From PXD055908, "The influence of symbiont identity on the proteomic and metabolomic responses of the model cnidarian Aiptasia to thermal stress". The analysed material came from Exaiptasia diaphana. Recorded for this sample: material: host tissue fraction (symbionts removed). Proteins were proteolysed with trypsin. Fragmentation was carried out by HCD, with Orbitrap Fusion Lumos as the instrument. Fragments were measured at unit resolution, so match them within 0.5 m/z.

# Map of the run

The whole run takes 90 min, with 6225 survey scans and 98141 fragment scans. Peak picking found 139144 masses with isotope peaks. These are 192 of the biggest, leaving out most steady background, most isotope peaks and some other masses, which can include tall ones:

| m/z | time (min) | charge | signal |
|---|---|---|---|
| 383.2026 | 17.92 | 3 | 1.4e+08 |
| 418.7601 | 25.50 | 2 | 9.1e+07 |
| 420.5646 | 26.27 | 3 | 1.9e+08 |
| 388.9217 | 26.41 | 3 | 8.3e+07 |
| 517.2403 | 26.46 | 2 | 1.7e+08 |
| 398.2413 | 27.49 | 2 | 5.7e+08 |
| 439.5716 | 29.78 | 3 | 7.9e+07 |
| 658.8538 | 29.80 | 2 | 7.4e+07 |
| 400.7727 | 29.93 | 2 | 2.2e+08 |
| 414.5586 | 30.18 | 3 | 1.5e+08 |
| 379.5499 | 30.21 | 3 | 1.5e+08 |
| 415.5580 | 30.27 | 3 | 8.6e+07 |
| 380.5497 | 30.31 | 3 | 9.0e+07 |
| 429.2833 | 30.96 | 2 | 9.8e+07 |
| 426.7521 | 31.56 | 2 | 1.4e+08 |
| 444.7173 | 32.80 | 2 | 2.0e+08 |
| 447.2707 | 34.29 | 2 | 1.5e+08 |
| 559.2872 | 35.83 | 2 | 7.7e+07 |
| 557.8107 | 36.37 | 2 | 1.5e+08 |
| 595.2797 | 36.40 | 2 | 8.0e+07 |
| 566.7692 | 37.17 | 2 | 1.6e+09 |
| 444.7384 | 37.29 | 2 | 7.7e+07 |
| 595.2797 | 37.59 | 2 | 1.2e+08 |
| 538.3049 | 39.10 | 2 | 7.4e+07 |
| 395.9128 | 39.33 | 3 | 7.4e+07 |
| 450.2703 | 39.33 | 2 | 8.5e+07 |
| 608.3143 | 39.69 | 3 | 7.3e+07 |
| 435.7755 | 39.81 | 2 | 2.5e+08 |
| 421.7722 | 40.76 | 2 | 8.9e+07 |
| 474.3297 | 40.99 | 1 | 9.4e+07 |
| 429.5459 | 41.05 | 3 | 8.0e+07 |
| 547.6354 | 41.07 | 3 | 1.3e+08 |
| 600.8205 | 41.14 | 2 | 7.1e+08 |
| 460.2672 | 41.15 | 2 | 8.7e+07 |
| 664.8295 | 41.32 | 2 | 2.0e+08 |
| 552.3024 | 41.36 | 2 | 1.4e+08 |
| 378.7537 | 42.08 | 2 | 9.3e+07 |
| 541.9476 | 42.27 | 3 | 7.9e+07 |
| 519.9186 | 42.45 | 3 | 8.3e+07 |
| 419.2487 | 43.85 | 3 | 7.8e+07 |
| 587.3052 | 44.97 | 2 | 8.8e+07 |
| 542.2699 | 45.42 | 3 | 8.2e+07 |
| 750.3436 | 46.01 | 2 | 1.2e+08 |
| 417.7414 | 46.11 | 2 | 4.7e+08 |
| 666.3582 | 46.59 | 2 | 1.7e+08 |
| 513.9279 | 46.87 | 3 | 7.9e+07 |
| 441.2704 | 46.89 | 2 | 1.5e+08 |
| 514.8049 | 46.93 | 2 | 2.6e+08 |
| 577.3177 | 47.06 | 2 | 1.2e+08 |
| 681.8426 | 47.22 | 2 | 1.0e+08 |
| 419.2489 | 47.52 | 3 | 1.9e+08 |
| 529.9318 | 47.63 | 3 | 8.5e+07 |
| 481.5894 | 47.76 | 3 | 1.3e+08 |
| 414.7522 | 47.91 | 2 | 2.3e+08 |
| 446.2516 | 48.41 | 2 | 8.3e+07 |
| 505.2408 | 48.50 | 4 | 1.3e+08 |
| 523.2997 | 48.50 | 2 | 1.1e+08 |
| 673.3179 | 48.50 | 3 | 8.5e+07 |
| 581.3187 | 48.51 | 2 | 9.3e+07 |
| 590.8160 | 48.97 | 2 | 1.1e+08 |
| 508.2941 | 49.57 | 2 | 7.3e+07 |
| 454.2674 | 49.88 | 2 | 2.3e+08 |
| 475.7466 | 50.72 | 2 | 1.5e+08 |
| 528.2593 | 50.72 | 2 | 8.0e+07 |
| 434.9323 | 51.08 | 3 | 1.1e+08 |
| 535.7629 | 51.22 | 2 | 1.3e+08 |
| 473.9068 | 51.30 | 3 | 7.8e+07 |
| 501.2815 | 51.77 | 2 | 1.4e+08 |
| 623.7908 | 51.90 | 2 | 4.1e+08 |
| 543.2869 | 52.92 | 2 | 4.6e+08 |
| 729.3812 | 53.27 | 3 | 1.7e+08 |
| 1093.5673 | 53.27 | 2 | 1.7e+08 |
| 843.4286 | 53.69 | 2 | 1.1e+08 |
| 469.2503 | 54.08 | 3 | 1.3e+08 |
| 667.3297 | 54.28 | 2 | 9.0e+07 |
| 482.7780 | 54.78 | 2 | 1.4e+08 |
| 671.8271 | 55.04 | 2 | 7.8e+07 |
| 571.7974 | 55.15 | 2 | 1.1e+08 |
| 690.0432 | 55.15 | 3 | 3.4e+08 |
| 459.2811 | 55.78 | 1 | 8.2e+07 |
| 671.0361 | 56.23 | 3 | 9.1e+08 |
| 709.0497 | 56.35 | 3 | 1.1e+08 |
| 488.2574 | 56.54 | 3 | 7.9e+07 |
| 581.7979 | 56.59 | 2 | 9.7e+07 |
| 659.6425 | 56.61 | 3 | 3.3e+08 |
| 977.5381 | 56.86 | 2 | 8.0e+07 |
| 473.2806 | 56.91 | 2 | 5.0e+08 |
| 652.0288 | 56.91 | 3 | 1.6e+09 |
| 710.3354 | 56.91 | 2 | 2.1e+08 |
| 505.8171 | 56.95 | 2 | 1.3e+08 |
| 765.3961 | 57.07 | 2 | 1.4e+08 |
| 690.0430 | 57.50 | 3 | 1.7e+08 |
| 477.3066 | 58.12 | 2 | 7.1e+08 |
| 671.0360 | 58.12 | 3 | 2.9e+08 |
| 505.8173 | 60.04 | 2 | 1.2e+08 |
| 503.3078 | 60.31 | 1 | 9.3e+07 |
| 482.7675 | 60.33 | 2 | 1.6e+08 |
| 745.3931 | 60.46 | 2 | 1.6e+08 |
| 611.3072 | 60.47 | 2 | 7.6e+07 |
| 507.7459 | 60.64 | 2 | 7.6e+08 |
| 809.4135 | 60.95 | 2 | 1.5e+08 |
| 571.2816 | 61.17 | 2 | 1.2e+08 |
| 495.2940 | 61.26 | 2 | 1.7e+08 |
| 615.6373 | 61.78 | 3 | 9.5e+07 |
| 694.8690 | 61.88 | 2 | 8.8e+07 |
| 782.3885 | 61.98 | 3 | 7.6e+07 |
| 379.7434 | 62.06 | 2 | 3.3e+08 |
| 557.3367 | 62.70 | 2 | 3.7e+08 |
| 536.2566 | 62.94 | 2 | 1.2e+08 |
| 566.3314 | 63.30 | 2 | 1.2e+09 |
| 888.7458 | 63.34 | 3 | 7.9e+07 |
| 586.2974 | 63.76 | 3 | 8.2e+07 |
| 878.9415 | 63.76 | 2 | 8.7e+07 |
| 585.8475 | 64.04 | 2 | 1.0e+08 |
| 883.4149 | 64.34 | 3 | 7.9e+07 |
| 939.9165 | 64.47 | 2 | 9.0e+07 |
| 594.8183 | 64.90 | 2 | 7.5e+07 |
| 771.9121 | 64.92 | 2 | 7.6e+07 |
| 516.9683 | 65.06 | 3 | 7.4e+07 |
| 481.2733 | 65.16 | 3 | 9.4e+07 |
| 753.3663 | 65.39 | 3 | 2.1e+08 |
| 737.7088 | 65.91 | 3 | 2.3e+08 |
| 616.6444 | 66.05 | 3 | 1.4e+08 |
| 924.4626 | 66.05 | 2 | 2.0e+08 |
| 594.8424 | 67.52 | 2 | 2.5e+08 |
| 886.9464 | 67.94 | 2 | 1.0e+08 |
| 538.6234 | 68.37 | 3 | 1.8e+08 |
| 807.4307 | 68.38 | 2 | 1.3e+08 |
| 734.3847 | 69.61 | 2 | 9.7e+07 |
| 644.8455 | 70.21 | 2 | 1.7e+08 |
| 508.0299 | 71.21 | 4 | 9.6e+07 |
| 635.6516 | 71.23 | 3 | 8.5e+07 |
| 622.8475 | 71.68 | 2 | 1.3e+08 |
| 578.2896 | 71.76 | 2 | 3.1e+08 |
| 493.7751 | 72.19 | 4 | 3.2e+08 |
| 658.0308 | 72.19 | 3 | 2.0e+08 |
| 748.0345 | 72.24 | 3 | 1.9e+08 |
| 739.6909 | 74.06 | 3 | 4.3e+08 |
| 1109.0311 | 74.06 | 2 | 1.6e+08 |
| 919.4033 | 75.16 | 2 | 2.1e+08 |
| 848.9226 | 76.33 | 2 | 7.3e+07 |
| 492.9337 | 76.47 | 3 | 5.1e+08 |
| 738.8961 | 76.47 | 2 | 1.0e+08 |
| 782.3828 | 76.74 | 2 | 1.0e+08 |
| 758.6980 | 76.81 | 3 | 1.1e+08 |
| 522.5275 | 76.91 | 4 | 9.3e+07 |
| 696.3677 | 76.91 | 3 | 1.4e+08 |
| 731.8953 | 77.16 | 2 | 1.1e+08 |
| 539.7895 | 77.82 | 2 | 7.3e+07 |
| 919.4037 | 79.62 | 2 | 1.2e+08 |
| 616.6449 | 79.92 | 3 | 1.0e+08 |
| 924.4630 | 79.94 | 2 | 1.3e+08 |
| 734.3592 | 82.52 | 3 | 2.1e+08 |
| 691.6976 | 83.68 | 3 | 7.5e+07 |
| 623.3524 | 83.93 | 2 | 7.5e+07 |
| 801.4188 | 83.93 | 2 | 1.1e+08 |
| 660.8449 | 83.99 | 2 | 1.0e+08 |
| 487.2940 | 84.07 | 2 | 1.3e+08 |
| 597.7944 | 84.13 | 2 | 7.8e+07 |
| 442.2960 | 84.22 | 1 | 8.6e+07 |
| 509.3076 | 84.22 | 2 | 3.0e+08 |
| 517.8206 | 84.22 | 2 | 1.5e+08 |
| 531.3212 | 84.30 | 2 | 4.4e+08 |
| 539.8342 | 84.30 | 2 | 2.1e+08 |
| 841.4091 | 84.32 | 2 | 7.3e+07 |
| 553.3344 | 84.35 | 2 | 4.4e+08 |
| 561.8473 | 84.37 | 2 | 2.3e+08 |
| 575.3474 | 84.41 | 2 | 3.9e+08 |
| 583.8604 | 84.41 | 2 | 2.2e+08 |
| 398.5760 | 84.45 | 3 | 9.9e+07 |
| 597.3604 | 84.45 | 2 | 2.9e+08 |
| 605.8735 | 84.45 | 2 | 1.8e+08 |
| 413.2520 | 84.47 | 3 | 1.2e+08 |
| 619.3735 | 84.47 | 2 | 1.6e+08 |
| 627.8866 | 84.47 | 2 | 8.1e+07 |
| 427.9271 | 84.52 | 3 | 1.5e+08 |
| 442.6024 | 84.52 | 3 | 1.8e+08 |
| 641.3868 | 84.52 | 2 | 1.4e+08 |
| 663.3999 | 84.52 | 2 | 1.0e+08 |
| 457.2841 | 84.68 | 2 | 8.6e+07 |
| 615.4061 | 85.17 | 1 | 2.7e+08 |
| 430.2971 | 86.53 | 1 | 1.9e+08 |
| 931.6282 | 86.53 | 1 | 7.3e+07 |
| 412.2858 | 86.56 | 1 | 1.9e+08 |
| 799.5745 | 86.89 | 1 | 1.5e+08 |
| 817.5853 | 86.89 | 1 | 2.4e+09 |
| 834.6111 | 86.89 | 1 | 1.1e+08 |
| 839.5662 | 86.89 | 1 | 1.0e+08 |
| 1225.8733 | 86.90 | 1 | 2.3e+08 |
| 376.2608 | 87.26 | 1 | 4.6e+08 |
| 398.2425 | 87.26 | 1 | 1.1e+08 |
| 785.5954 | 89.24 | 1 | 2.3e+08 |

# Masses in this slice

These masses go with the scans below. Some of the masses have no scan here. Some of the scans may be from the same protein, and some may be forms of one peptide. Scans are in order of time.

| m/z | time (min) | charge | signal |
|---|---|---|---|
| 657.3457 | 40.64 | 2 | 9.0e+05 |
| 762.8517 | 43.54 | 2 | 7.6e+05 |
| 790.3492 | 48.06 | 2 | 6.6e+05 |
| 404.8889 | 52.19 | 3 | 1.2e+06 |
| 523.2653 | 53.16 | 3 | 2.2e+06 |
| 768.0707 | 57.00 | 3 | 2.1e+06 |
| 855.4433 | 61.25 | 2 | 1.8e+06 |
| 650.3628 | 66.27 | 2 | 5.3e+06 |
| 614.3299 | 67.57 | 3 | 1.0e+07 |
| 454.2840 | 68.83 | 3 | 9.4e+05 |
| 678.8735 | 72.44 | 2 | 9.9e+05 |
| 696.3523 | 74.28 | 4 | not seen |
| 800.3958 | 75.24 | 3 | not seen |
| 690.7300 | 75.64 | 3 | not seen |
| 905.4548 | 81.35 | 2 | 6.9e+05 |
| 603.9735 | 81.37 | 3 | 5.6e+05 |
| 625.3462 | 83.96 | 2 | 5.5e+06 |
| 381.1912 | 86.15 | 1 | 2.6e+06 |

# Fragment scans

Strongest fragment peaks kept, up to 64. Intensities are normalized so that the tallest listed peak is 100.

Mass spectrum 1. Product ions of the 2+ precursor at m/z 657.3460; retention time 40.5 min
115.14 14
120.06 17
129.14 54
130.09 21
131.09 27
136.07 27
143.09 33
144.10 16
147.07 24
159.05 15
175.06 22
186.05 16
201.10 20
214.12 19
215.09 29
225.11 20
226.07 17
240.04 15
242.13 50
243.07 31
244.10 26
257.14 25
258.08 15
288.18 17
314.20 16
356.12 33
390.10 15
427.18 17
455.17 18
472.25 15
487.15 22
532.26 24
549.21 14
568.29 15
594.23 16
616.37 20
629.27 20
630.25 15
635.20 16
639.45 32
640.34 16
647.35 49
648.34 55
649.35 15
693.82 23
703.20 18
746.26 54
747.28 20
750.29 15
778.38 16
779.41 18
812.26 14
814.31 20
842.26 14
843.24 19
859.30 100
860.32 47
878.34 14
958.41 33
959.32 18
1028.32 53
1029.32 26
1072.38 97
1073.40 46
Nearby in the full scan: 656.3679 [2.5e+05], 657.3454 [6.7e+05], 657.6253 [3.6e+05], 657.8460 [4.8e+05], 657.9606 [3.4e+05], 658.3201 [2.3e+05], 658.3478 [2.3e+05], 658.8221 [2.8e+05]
Match: LQNVLVDENNR
Estimated probability: 0.98
Peak labels:
ion	m/z
y1	175.06
a2	214.12
b2-NH3	225.11
b2	242.13
b3	356.12
a4	427.18
b4	455.17
y4	532.26
b5	568.29
y5	647.35
prec-H2O(2+)	648.34
y6	746.26
y6 M+1	747.28
y7	859.30
y7 M+1	860.32
y8	958.41
y8 M+1	959.32
y9	1072.38
y9 M+1	1073.40

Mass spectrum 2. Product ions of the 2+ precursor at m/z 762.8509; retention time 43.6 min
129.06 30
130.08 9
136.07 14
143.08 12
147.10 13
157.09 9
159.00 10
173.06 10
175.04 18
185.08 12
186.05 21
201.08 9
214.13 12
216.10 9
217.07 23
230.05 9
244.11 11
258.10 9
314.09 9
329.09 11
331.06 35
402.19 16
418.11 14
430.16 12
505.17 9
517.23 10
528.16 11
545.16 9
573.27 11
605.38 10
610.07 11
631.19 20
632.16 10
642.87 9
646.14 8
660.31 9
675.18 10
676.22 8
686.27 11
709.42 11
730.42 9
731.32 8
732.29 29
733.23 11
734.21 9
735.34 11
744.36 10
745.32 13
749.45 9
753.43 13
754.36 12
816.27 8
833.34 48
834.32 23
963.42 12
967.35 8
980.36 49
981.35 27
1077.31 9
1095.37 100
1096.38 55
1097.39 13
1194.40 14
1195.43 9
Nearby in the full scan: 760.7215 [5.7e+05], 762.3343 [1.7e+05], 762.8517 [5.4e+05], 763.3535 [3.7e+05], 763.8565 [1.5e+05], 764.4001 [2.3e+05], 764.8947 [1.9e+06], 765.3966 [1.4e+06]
Match: TDNVDFTTNVNER
Estimated probability: 0.99
Peak labels:
ion	m/z
y1	175.04
b2	217.07
b3-NH3	314.09
b3	331.06
a4	402.19
y3	418.11
b4	430.16
y4	517.23
b5-NH3	528.16
b5	545.16
y5	631.19
y5 M+1	632.16
b6-NH3	675.18
y6	732.29
y6 M+1	733.23
y7-NH3	816.27
y7	833.34
y7 M+1	834.32
y8-NH3	963.42
y8	980.36
y8 M+1	981.35
y9	1095.37
y9 M+1	1096.38
y10	1194.40
y10 M+1	1195.43

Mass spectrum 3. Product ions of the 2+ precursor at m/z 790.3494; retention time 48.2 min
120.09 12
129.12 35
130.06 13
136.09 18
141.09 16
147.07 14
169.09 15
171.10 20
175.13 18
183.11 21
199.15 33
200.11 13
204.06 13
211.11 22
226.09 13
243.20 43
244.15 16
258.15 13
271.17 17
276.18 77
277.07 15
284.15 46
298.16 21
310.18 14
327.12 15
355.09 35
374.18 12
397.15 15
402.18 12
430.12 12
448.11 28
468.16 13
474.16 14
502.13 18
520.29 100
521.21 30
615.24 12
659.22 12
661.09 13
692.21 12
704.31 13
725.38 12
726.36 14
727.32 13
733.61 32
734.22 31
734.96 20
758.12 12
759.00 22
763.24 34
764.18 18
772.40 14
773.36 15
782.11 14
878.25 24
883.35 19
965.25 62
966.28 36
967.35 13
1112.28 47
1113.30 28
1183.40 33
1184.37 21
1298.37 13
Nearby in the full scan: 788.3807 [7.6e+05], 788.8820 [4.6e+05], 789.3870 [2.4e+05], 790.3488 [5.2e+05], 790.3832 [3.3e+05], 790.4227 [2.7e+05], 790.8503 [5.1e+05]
Match: IPADAFSDAEDGDTR
Estimated probability: 0.99
Peak labels:
ion	m/z
Imm-F	120.09
y1	175.13
a2	183.11
b2	211.11
y2-H2O	258.15
y2	276.18
b4	397.15
y4-H2O	430.12
y4	448.11
b5	468.16
b6	615.24
y6	692.21
y14(2+)	733.61
y7	763.24
y7 M+1	764.18
y8	878.25
y9	965.25
y9 M+1	966.28
y10	1112.28
y10 M+1	1113.30
y11	1183.40
y11 M+1	1184.37
y12	1298.37

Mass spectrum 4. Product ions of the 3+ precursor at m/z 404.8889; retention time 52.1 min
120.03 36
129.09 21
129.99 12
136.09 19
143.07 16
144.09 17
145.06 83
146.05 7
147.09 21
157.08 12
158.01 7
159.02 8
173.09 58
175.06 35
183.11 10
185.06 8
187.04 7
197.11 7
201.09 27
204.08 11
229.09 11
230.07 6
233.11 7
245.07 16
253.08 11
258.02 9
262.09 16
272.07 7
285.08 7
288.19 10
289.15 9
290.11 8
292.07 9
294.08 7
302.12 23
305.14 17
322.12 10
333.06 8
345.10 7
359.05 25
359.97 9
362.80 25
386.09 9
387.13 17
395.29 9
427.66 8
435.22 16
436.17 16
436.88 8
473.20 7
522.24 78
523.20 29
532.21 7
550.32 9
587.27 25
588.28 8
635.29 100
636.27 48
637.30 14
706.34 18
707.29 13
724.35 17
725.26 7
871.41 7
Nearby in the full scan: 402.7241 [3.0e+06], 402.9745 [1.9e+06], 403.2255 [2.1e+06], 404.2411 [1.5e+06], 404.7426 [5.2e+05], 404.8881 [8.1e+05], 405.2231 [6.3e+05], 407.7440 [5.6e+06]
Match: LDLFHNQGLR
Estimated probability: 0.99
Peak labels:
ion	m/z
Imm-F	120.03
y2(2+)	145.06
y1-H2O	157.08
y3(2+)	173.09
y1	175.06
a2	201.09
b2	229.09
y2	288.19
y5(2+)	294.08
y3	345.10
y6(2+)	362.80
y7(2+)	436.17
y4	473.20
y9(2+)	550.32
y5	587.27
y5 M+1	588.28
y6	724.35
y6 M+1	725.26
y7	871.41

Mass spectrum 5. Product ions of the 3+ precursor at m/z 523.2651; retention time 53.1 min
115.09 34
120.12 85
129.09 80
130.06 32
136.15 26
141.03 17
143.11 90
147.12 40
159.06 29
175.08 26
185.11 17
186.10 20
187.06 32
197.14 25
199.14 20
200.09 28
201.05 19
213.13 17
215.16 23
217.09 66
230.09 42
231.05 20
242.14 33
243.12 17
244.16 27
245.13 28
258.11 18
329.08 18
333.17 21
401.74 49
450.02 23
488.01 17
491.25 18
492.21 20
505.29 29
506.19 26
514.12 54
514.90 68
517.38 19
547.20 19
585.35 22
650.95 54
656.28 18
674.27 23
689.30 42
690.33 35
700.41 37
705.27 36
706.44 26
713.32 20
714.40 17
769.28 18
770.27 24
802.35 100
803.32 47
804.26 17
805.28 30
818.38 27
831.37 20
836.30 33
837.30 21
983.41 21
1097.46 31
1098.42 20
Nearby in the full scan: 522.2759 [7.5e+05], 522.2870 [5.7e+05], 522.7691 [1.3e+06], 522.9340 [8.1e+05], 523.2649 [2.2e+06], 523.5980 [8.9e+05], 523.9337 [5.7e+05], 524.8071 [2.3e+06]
Match: AADNVNFFGDEIKK
Estimated probability: 0.99
Peak labels:
ion	m/z
a2	115.09
Imm-F	120.12
y1-H2O	129.09
b2	143.11
y1	147.12
a3	230.09
b3 or y2-NH3	258.11
y8(2+)	492.21
b6	585.35
y11(2+)	656.28
y6	689.30
y12(2+)	713.32
y7	836.30
y7 M+1	837.30
y8	983.41
y9	1097.46
y9 M+1	1098.42

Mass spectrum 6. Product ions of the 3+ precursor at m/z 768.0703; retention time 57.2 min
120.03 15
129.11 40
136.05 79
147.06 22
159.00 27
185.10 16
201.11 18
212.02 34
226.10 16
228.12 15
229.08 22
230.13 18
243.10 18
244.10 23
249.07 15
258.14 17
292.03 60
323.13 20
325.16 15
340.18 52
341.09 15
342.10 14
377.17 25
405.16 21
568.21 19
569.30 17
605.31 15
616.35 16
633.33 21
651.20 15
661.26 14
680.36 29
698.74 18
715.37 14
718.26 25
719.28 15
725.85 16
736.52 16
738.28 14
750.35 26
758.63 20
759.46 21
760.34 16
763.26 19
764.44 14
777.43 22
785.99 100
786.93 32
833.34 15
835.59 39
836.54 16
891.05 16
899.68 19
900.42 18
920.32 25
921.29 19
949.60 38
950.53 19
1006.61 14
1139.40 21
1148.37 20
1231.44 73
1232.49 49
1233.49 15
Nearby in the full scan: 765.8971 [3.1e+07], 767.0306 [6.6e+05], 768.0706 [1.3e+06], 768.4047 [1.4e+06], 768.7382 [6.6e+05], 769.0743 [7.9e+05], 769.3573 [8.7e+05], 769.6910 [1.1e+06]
Match: AGYIVEVPNKPTLSDGTAGGVEK
Estimated probability: 0.99
Peak labels:
ion	m/z
b2 or y1-H2O	129.11
Imm-Y	136.05
y1	147.06
b3	292.03
a4	377.17
b4	405.16
y12(2+)	568.21
a6	605.31
y13(2+)	616.35
b6 or y19(3+)	633.33
y7	661.26
y14(2+)	680.36
y8	718.26
y8 M+1	719.28
y16(2+)	785.99
y9	833.34
y17(2+)	835.59
y18-H2O(2+)	891.05
y18(2+)	900.42
y10	920.32
y19(2+)	949.60
y13	1231.44
y13 M+1	1232.49

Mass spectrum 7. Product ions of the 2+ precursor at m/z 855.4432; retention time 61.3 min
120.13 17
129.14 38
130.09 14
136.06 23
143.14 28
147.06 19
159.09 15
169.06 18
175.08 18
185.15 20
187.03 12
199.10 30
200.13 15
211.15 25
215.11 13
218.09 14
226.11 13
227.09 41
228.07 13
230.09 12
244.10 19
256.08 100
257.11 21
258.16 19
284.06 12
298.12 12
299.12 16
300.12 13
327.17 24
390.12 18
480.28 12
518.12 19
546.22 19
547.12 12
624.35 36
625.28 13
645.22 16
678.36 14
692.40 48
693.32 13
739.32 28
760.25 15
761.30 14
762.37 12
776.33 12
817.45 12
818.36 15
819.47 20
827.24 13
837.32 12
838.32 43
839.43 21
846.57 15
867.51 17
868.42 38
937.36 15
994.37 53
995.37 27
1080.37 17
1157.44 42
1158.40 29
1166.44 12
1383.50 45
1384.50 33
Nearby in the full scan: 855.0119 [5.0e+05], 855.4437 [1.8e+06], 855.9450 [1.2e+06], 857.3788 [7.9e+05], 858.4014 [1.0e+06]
Match: AALAPEYGVVDGSYVAK
Estimated probability: 0.99
Peak labels:
ion	m/z
y1-H2O	129.14
Imm-Y	136.06
b2	143.14
y1	147.06
y2	218.09
b3	256.08
a4 or y3-H2O	299.12
b4	327.17
y4	480.28
y6	624.35
y6 M+1	625.28
y13(2+)	692.40
y7	739.32
y8	838.32
y8 M+1	839.43
prec-H2O(2+)	846.57
y9	937.36
y10	994.37
y10 M+1	995.37
y11	1157.44
y11 M+1	1158.40
y13	1383.50
y13 M+1	1384.50

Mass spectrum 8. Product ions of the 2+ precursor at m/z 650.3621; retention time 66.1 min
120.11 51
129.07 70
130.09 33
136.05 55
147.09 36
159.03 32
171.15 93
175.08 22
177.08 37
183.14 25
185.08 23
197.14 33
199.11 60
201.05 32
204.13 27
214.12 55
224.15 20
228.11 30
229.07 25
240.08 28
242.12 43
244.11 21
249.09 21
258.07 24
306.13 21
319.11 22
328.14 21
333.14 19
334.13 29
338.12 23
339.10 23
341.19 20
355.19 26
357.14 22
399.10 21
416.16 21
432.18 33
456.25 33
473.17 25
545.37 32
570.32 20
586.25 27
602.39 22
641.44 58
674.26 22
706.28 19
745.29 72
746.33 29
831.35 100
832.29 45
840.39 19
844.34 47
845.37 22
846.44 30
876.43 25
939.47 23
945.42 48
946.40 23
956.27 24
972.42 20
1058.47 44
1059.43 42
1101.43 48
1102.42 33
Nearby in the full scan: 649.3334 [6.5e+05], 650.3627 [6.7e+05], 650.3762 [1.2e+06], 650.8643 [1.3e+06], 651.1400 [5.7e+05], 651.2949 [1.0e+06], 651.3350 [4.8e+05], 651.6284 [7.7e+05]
Match: VVEQVAEILDGK
Estimated probability: 0.99
Peak labels:
ion	m/z
y1-H2O	129.07
y1	147.09
a2	171.15
b2	199.11
y2	204.13
y3	319.11
b3	328.14
y4	432.18
b4	456.25
y5	545.37
prec-H2O(2+)	641.44
y6	674.26
y7	745.29
y7 M+1	746.33
y8	844.34
y8 M+1	845.37
y9	972.42
y10	1101.43
y10 M+1	1102.42

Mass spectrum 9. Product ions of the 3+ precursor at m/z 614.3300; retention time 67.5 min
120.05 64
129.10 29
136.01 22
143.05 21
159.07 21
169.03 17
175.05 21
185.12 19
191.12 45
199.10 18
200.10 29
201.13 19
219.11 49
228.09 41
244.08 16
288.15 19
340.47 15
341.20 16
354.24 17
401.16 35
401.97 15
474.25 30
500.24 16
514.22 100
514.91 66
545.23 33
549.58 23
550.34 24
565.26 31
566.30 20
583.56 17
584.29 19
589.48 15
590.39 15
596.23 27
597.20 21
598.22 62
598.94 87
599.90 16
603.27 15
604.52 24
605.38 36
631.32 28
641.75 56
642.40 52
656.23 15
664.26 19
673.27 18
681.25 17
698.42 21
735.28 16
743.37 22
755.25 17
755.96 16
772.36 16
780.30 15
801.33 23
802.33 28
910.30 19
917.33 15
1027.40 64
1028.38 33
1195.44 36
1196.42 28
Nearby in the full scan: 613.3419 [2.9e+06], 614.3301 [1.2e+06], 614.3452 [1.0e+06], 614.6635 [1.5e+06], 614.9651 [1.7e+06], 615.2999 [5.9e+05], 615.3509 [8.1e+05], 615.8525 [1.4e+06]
Match: AFLNLSPAPEHVFATAR
Estimated probability: 0.99
Peak labels:
ion	m/z
Imm-F	120.05
y1	175.05
a2	191.12
b2	219.11
y2-H2O	228.09
y7(2+) or y4-NH3	401.16
y9(2+)	514.22
y10(2+)	549.58
y5	565.26
b11(2+) or y11-H2O(2+)	589.48
y11(2+)	598.22
y12(2+)	641.75
y6	664.26
y13(2+)	698.42
b7	743.37
y14(2+)	755.25
y7	801.33
y9	1027.40
y9 M+1	1028.38
y11	1195.44
y11 M+1	1196.42

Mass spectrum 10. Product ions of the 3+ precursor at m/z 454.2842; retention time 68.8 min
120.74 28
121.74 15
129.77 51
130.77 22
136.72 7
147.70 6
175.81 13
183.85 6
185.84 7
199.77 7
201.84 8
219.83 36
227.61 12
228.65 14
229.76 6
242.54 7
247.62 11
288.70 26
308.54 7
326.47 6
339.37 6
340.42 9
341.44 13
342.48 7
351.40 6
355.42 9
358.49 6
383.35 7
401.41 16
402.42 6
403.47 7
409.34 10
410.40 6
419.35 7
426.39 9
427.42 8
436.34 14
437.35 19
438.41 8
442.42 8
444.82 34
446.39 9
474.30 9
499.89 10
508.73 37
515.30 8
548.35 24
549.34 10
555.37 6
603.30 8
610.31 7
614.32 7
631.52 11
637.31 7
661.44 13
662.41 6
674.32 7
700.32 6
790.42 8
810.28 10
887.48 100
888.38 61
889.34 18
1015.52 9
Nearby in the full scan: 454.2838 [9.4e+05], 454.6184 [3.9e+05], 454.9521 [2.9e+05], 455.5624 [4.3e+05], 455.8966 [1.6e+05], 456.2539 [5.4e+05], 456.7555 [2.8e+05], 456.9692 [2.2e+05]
Match: VFVKPEIFILR
Estimated probability: 0.99
Peak labels:
ion	m/z
y3-H2O	383.35
y3	401.41
y3 M+1	402.42
a4	446.39
b4	474.30
y8(2+)	508.73
y4	548.35
y4 M+1	549.34
y10(2+)	631.52
y5	661.44
y5 M+1	662.41
b6	700.32
y6	790.42
y7	887.48
y7 M+1	888.38
y8	1015.52

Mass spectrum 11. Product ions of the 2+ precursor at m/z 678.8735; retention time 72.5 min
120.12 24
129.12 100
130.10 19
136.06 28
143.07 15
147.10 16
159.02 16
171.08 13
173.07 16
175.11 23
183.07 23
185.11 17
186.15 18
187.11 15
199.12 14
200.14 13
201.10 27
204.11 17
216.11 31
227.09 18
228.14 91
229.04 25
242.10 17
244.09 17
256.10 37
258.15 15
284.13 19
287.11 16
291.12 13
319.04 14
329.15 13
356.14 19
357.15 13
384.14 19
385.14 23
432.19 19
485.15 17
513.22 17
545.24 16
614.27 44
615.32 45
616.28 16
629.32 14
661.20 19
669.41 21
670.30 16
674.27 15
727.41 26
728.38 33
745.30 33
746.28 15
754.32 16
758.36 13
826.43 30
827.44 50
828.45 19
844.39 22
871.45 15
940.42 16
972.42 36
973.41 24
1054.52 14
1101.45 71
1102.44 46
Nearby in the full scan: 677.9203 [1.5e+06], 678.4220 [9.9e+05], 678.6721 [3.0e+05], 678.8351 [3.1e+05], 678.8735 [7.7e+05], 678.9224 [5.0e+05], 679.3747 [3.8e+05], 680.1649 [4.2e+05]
Against scan 8, the neutral mass is about 57.02 Da heavier. Shared peaks include that scan's y3, y4, y5, y6, y7, y8, y9 and y10. Moved by the same mass: that scan's b2 to 256.10, b3 to 385.14, b4 to 513.22.
Match: [Carbamidomethyl]-VVEQVAEILDGK
Estimated probability: 0.60
Peak labels:
ion	m/z
a1 or y1-H2O	129.12
y1	147.10
y2	204.11
a2	228.14
b2	256.10
y3	319.04
b3	385.14
y4	432.19
a4	485.15
b4	513.22
y5	545.24
y6	674.27
y7	745.30
y7 M+1	746.28
y8	844.39
y9	972.42
y9 M+1	973.41
y10	1101.45
y10 M+1	1102.44

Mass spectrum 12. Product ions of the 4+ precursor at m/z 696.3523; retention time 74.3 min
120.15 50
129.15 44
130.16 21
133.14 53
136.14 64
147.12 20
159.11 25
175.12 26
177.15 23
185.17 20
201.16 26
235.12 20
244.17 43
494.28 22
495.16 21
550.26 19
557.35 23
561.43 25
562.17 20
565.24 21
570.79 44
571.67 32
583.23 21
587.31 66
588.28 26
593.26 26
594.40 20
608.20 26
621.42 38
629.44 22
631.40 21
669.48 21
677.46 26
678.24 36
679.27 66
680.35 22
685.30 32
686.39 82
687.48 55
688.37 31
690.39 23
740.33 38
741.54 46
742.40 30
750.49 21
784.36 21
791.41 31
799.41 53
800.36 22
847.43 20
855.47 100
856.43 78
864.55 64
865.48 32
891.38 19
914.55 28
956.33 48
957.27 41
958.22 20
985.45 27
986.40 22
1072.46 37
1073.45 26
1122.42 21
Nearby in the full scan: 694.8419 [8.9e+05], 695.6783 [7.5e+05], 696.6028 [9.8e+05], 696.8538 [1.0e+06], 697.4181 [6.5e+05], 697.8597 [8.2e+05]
Match: QLQSNHSNLHVLQLDVTDFDSFPK
Estimated probability: 0.99
Peak labels:
ion	m/z
Imm-F	120.15
y1-H2O	129.15
y1	147.12
y2	244.17
y5	593.26
b12-H2O(2+)	677.46
b12(2+)	686.39
b6-H2O	690.39
y6	740.33
b13-H2O(2+)	741.54
b13(2+)	750.49
y7	855.47
b15(2+)	864.55
b8-H2O	891.38
y8	956.33

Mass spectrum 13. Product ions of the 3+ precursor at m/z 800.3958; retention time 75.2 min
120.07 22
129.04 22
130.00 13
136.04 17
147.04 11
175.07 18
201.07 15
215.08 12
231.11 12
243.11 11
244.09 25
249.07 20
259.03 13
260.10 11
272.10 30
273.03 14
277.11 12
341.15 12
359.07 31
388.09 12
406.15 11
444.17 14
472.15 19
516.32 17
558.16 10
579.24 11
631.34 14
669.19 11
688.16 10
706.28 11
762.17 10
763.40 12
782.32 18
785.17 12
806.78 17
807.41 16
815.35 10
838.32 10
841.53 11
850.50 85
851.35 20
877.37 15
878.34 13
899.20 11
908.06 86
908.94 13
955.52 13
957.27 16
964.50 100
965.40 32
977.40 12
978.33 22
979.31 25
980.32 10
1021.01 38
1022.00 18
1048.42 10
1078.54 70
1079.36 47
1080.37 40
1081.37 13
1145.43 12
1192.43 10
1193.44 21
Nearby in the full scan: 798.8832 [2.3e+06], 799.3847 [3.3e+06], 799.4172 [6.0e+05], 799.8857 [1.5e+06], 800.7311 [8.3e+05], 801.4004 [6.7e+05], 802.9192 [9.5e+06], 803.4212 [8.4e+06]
Match: SGVDIIDSPGRDENEALDELVR
Estimated probability: 0.90
Peak labels:
ion	m/z
y1	175.07
b3	244.09
b4-H2O	341.15
b4	359.07
a5	444.17
b5	472.15
y4	516.32
y5	631.34
y14(2+)	806.78
y7	815.35
y15-H2O(2+)	841.53
y15(2+)	850.50
y16(2+)	908.06
y17(2+)	964.50
y18(2+)	1021.01
y19(2+)	1078.54

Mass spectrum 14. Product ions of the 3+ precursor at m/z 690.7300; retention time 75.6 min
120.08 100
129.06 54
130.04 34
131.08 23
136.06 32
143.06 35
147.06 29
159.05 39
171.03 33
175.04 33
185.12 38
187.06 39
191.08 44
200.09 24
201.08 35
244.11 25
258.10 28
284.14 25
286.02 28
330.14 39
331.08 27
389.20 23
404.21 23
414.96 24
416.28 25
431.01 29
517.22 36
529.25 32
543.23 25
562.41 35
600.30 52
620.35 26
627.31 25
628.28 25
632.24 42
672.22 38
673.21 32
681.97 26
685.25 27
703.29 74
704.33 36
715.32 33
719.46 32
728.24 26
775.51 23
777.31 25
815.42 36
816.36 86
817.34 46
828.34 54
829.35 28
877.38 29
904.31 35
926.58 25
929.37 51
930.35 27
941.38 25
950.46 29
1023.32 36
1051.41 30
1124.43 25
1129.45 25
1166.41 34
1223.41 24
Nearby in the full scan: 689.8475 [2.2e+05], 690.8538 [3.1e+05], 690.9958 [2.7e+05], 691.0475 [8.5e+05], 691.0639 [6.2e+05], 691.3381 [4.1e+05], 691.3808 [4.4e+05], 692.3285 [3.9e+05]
Match: VAFGKPLAAQGTILADIAASR
Estimated probability: 0.99
Peak labels:
ion	m/z
Imm-F	120.08
a2	143.06
b2	171.03
y1	175.04
y2-H2O	244.11
y4	404.21
y5	517.22
b12-H2O(2+)	562.41
b6	600.30
b13(2+) or y19-H2O(3+)	628.28
y6	632.24
y7	703.29
y7 M+1	704.33
y16-H2O(2+)	775.51
b16(2+)	777.31
y8	816.36
y8 M+1	817.34
y18(2+)	877.38
y9	929.37
y9 M+1	930.35
y19(2+)	950.46

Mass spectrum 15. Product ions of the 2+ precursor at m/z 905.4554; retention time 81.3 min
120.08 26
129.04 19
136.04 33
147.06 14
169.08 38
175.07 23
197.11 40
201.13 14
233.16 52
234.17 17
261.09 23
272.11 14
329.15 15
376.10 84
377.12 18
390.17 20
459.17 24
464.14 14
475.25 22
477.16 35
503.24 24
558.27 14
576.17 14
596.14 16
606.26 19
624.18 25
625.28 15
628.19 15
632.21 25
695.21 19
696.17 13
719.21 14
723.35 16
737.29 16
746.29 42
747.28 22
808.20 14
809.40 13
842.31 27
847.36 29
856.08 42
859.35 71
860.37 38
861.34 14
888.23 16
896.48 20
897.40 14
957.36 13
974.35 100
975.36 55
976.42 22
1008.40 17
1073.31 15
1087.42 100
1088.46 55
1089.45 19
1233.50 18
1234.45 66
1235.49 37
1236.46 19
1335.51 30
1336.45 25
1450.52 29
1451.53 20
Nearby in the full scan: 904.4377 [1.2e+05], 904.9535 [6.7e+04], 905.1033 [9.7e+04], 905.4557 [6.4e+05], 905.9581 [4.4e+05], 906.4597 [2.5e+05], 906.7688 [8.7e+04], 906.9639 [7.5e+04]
Match: VPYDTFLDLNEINTR
Estimated probability: 0.99
Peak labels:
ion	m/z
Imm-F	120.08
Imm-Y	136.04
a2	169.08
y1	175.07
b2	197.11
y3	390.17
y4	503.24
b5-H2O	558.27
b5	576.17
y5	632.21
a6	695.21
b6	723.35
y6	746.29
y6 M+1	747.28
y7-NH3	842.31
y14(2+)	856.08
y7	859.35
y7 M+1	860.37
prec-H2O(2+)	896.48
y8-NH3	957.36
y8	974.35
y8 M+1	975.36
y9	1087.42
y9 M+1	1088.46
y10	1234.45
y10 M+1	1235.49
y11	1335.51
y11 M+1	1336.45
y12	1450.52
y12 M+1	1451.53

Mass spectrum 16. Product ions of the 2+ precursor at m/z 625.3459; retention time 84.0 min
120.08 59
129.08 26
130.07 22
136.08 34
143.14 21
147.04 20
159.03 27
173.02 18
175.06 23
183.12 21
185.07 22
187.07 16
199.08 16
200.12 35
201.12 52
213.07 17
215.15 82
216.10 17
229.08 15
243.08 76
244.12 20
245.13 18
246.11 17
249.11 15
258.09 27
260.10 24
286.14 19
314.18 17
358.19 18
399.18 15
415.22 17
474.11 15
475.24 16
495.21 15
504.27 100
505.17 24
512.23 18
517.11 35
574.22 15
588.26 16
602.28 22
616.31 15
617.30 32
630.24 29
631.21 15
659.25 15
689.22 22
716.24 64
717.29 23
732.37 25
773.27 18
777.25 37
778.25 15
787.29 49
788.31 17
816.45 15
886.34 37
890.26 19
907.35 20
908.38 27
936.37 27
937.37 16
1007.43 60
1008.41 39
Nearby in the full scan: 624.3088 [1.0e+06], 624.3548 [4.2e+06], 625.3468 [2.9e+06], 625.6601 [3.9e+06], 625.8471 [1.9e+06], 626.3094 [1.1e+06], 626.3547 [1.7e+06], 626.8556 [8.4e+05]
Match: IEAGFDIPFLK
Estimated probability: 0.95
Peak labels:
ion	m/z
Imm-F	120.08
y1-H2O	129.08
y1	147.04
a2	215.15
b2	243.08
y2	260.10
a3	286.14
b3	314.18
y4	504.27
y4 M+1	505.17
prec-H2O(2+)	616.31
y5	617.30
y6	732.37
y8	936.37
y8 M+1	937.37
y9	1007.43
y9 M+1	1008.41

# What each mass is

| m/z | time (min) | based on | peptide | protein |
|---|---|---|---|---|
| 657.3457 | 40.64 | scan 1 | LQNVLVDENNR | Dual serine/threonine and tyrosine protein kinase (A0A913WNS7) |
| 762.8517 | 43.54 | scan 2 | TDNVDFTTNVNER | Dystroglycan 1 (A0A913WY11) |
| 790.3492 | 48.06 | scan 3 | IPADAFSDAEDGDTR | Dystroglycan 1 (A0A913WY11) |
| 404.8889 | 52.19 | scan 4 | LDLFHNQGLR | Dystroglycan 1 (A0A913WY11) |
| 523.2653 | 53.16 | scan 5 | AADNVNFFGDEIKK | procollagen-proline 4-dioxygenase (A0A913YFL1) |
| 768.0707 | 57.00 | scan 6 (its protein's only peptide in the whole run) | AGYIVEVPNKPTLSDGTAGGVEK | L-serine deaminase (A0A913XW19) (rests on one peptide) |
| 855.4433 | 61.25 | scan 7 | AALAPEYGVVDGSYVAK | Dystroglycan 1 (A0A913WY11) |
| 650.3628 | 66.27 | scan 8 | VVEQVAEILDGK | Uncharacterized protein (A0A913YU08) |
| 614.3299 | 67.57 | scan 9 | AFLNLSPAPEHVFATAR | Uncharacterized protein (A0A913YU08) |
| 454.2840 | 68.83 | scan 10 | VFVKPEIFILR | procollagen-proline 4-dioxygenase (A0A913YFL1) |
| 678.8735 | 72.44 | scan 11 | [Carbamidomethyl]-VVEQVAEILDGK (uncertain) | Uncharacterized protein (A0A913YU08), if the peptide is right |
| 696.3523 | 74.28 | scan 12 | QLQSNHSNLHVLQLDVTDFDSFPK | Uncharacterized protein (A0A913YU08) |
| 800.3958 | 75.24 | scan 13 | SGVDIIDSPGRDENEALDELVR | Dual serine/threonine and tyrosine protein kinase (A0A913WNS7) |
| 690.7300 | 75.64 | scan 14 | VAFGKPLAAQGTILADIAASR | Acyl-CoA dehydrogenase family member 11 (A0A913WWG6) |
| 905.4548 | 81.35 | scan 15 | VPYDTFLDLNEINTR | Dystroglycan 1 (A0A913WY11) |
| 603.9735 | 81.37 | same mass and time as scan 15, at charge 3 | VPYDTFLDLNEINTR | Dystroglycan 1 (A0A913WY11) |
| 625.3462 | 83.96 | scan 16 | IEAGFDIPFLK | Dual serine/threonine and tyrosine protein kinase (A0A913WNS7) |
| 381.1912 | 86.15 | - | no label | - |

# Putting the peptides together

- Scans 1, 13 and 16: 3 peptides of Dual serine/threonine and tyrosine protein kinase (A0A913WNS7). These scans cover residues 196-228 and 817-827 of its 954 residues.
- Scans 2, 3, 4, 7 and 15: 5 peptides of Dystroglycan 1 (A0A913WY11). These scans cover residues 665-677, 1013-1027, 1233-1247, 1442-1451 and 1625-1641 of its 1927 residues.
- Scans 5 and 10: 2 peptides of procollagen-proline 4-dioxygenase (A0A913YFL1). These scans cover residues 250-263 and 341-351 of its 515 residues.
- Scans 8, 9 and 12: 3 peptides of Uncharacterized protein (A0A913YU08). These scans cover residues 24-40 and 50-85 of its 248 residues. Scan 11 may belong here too.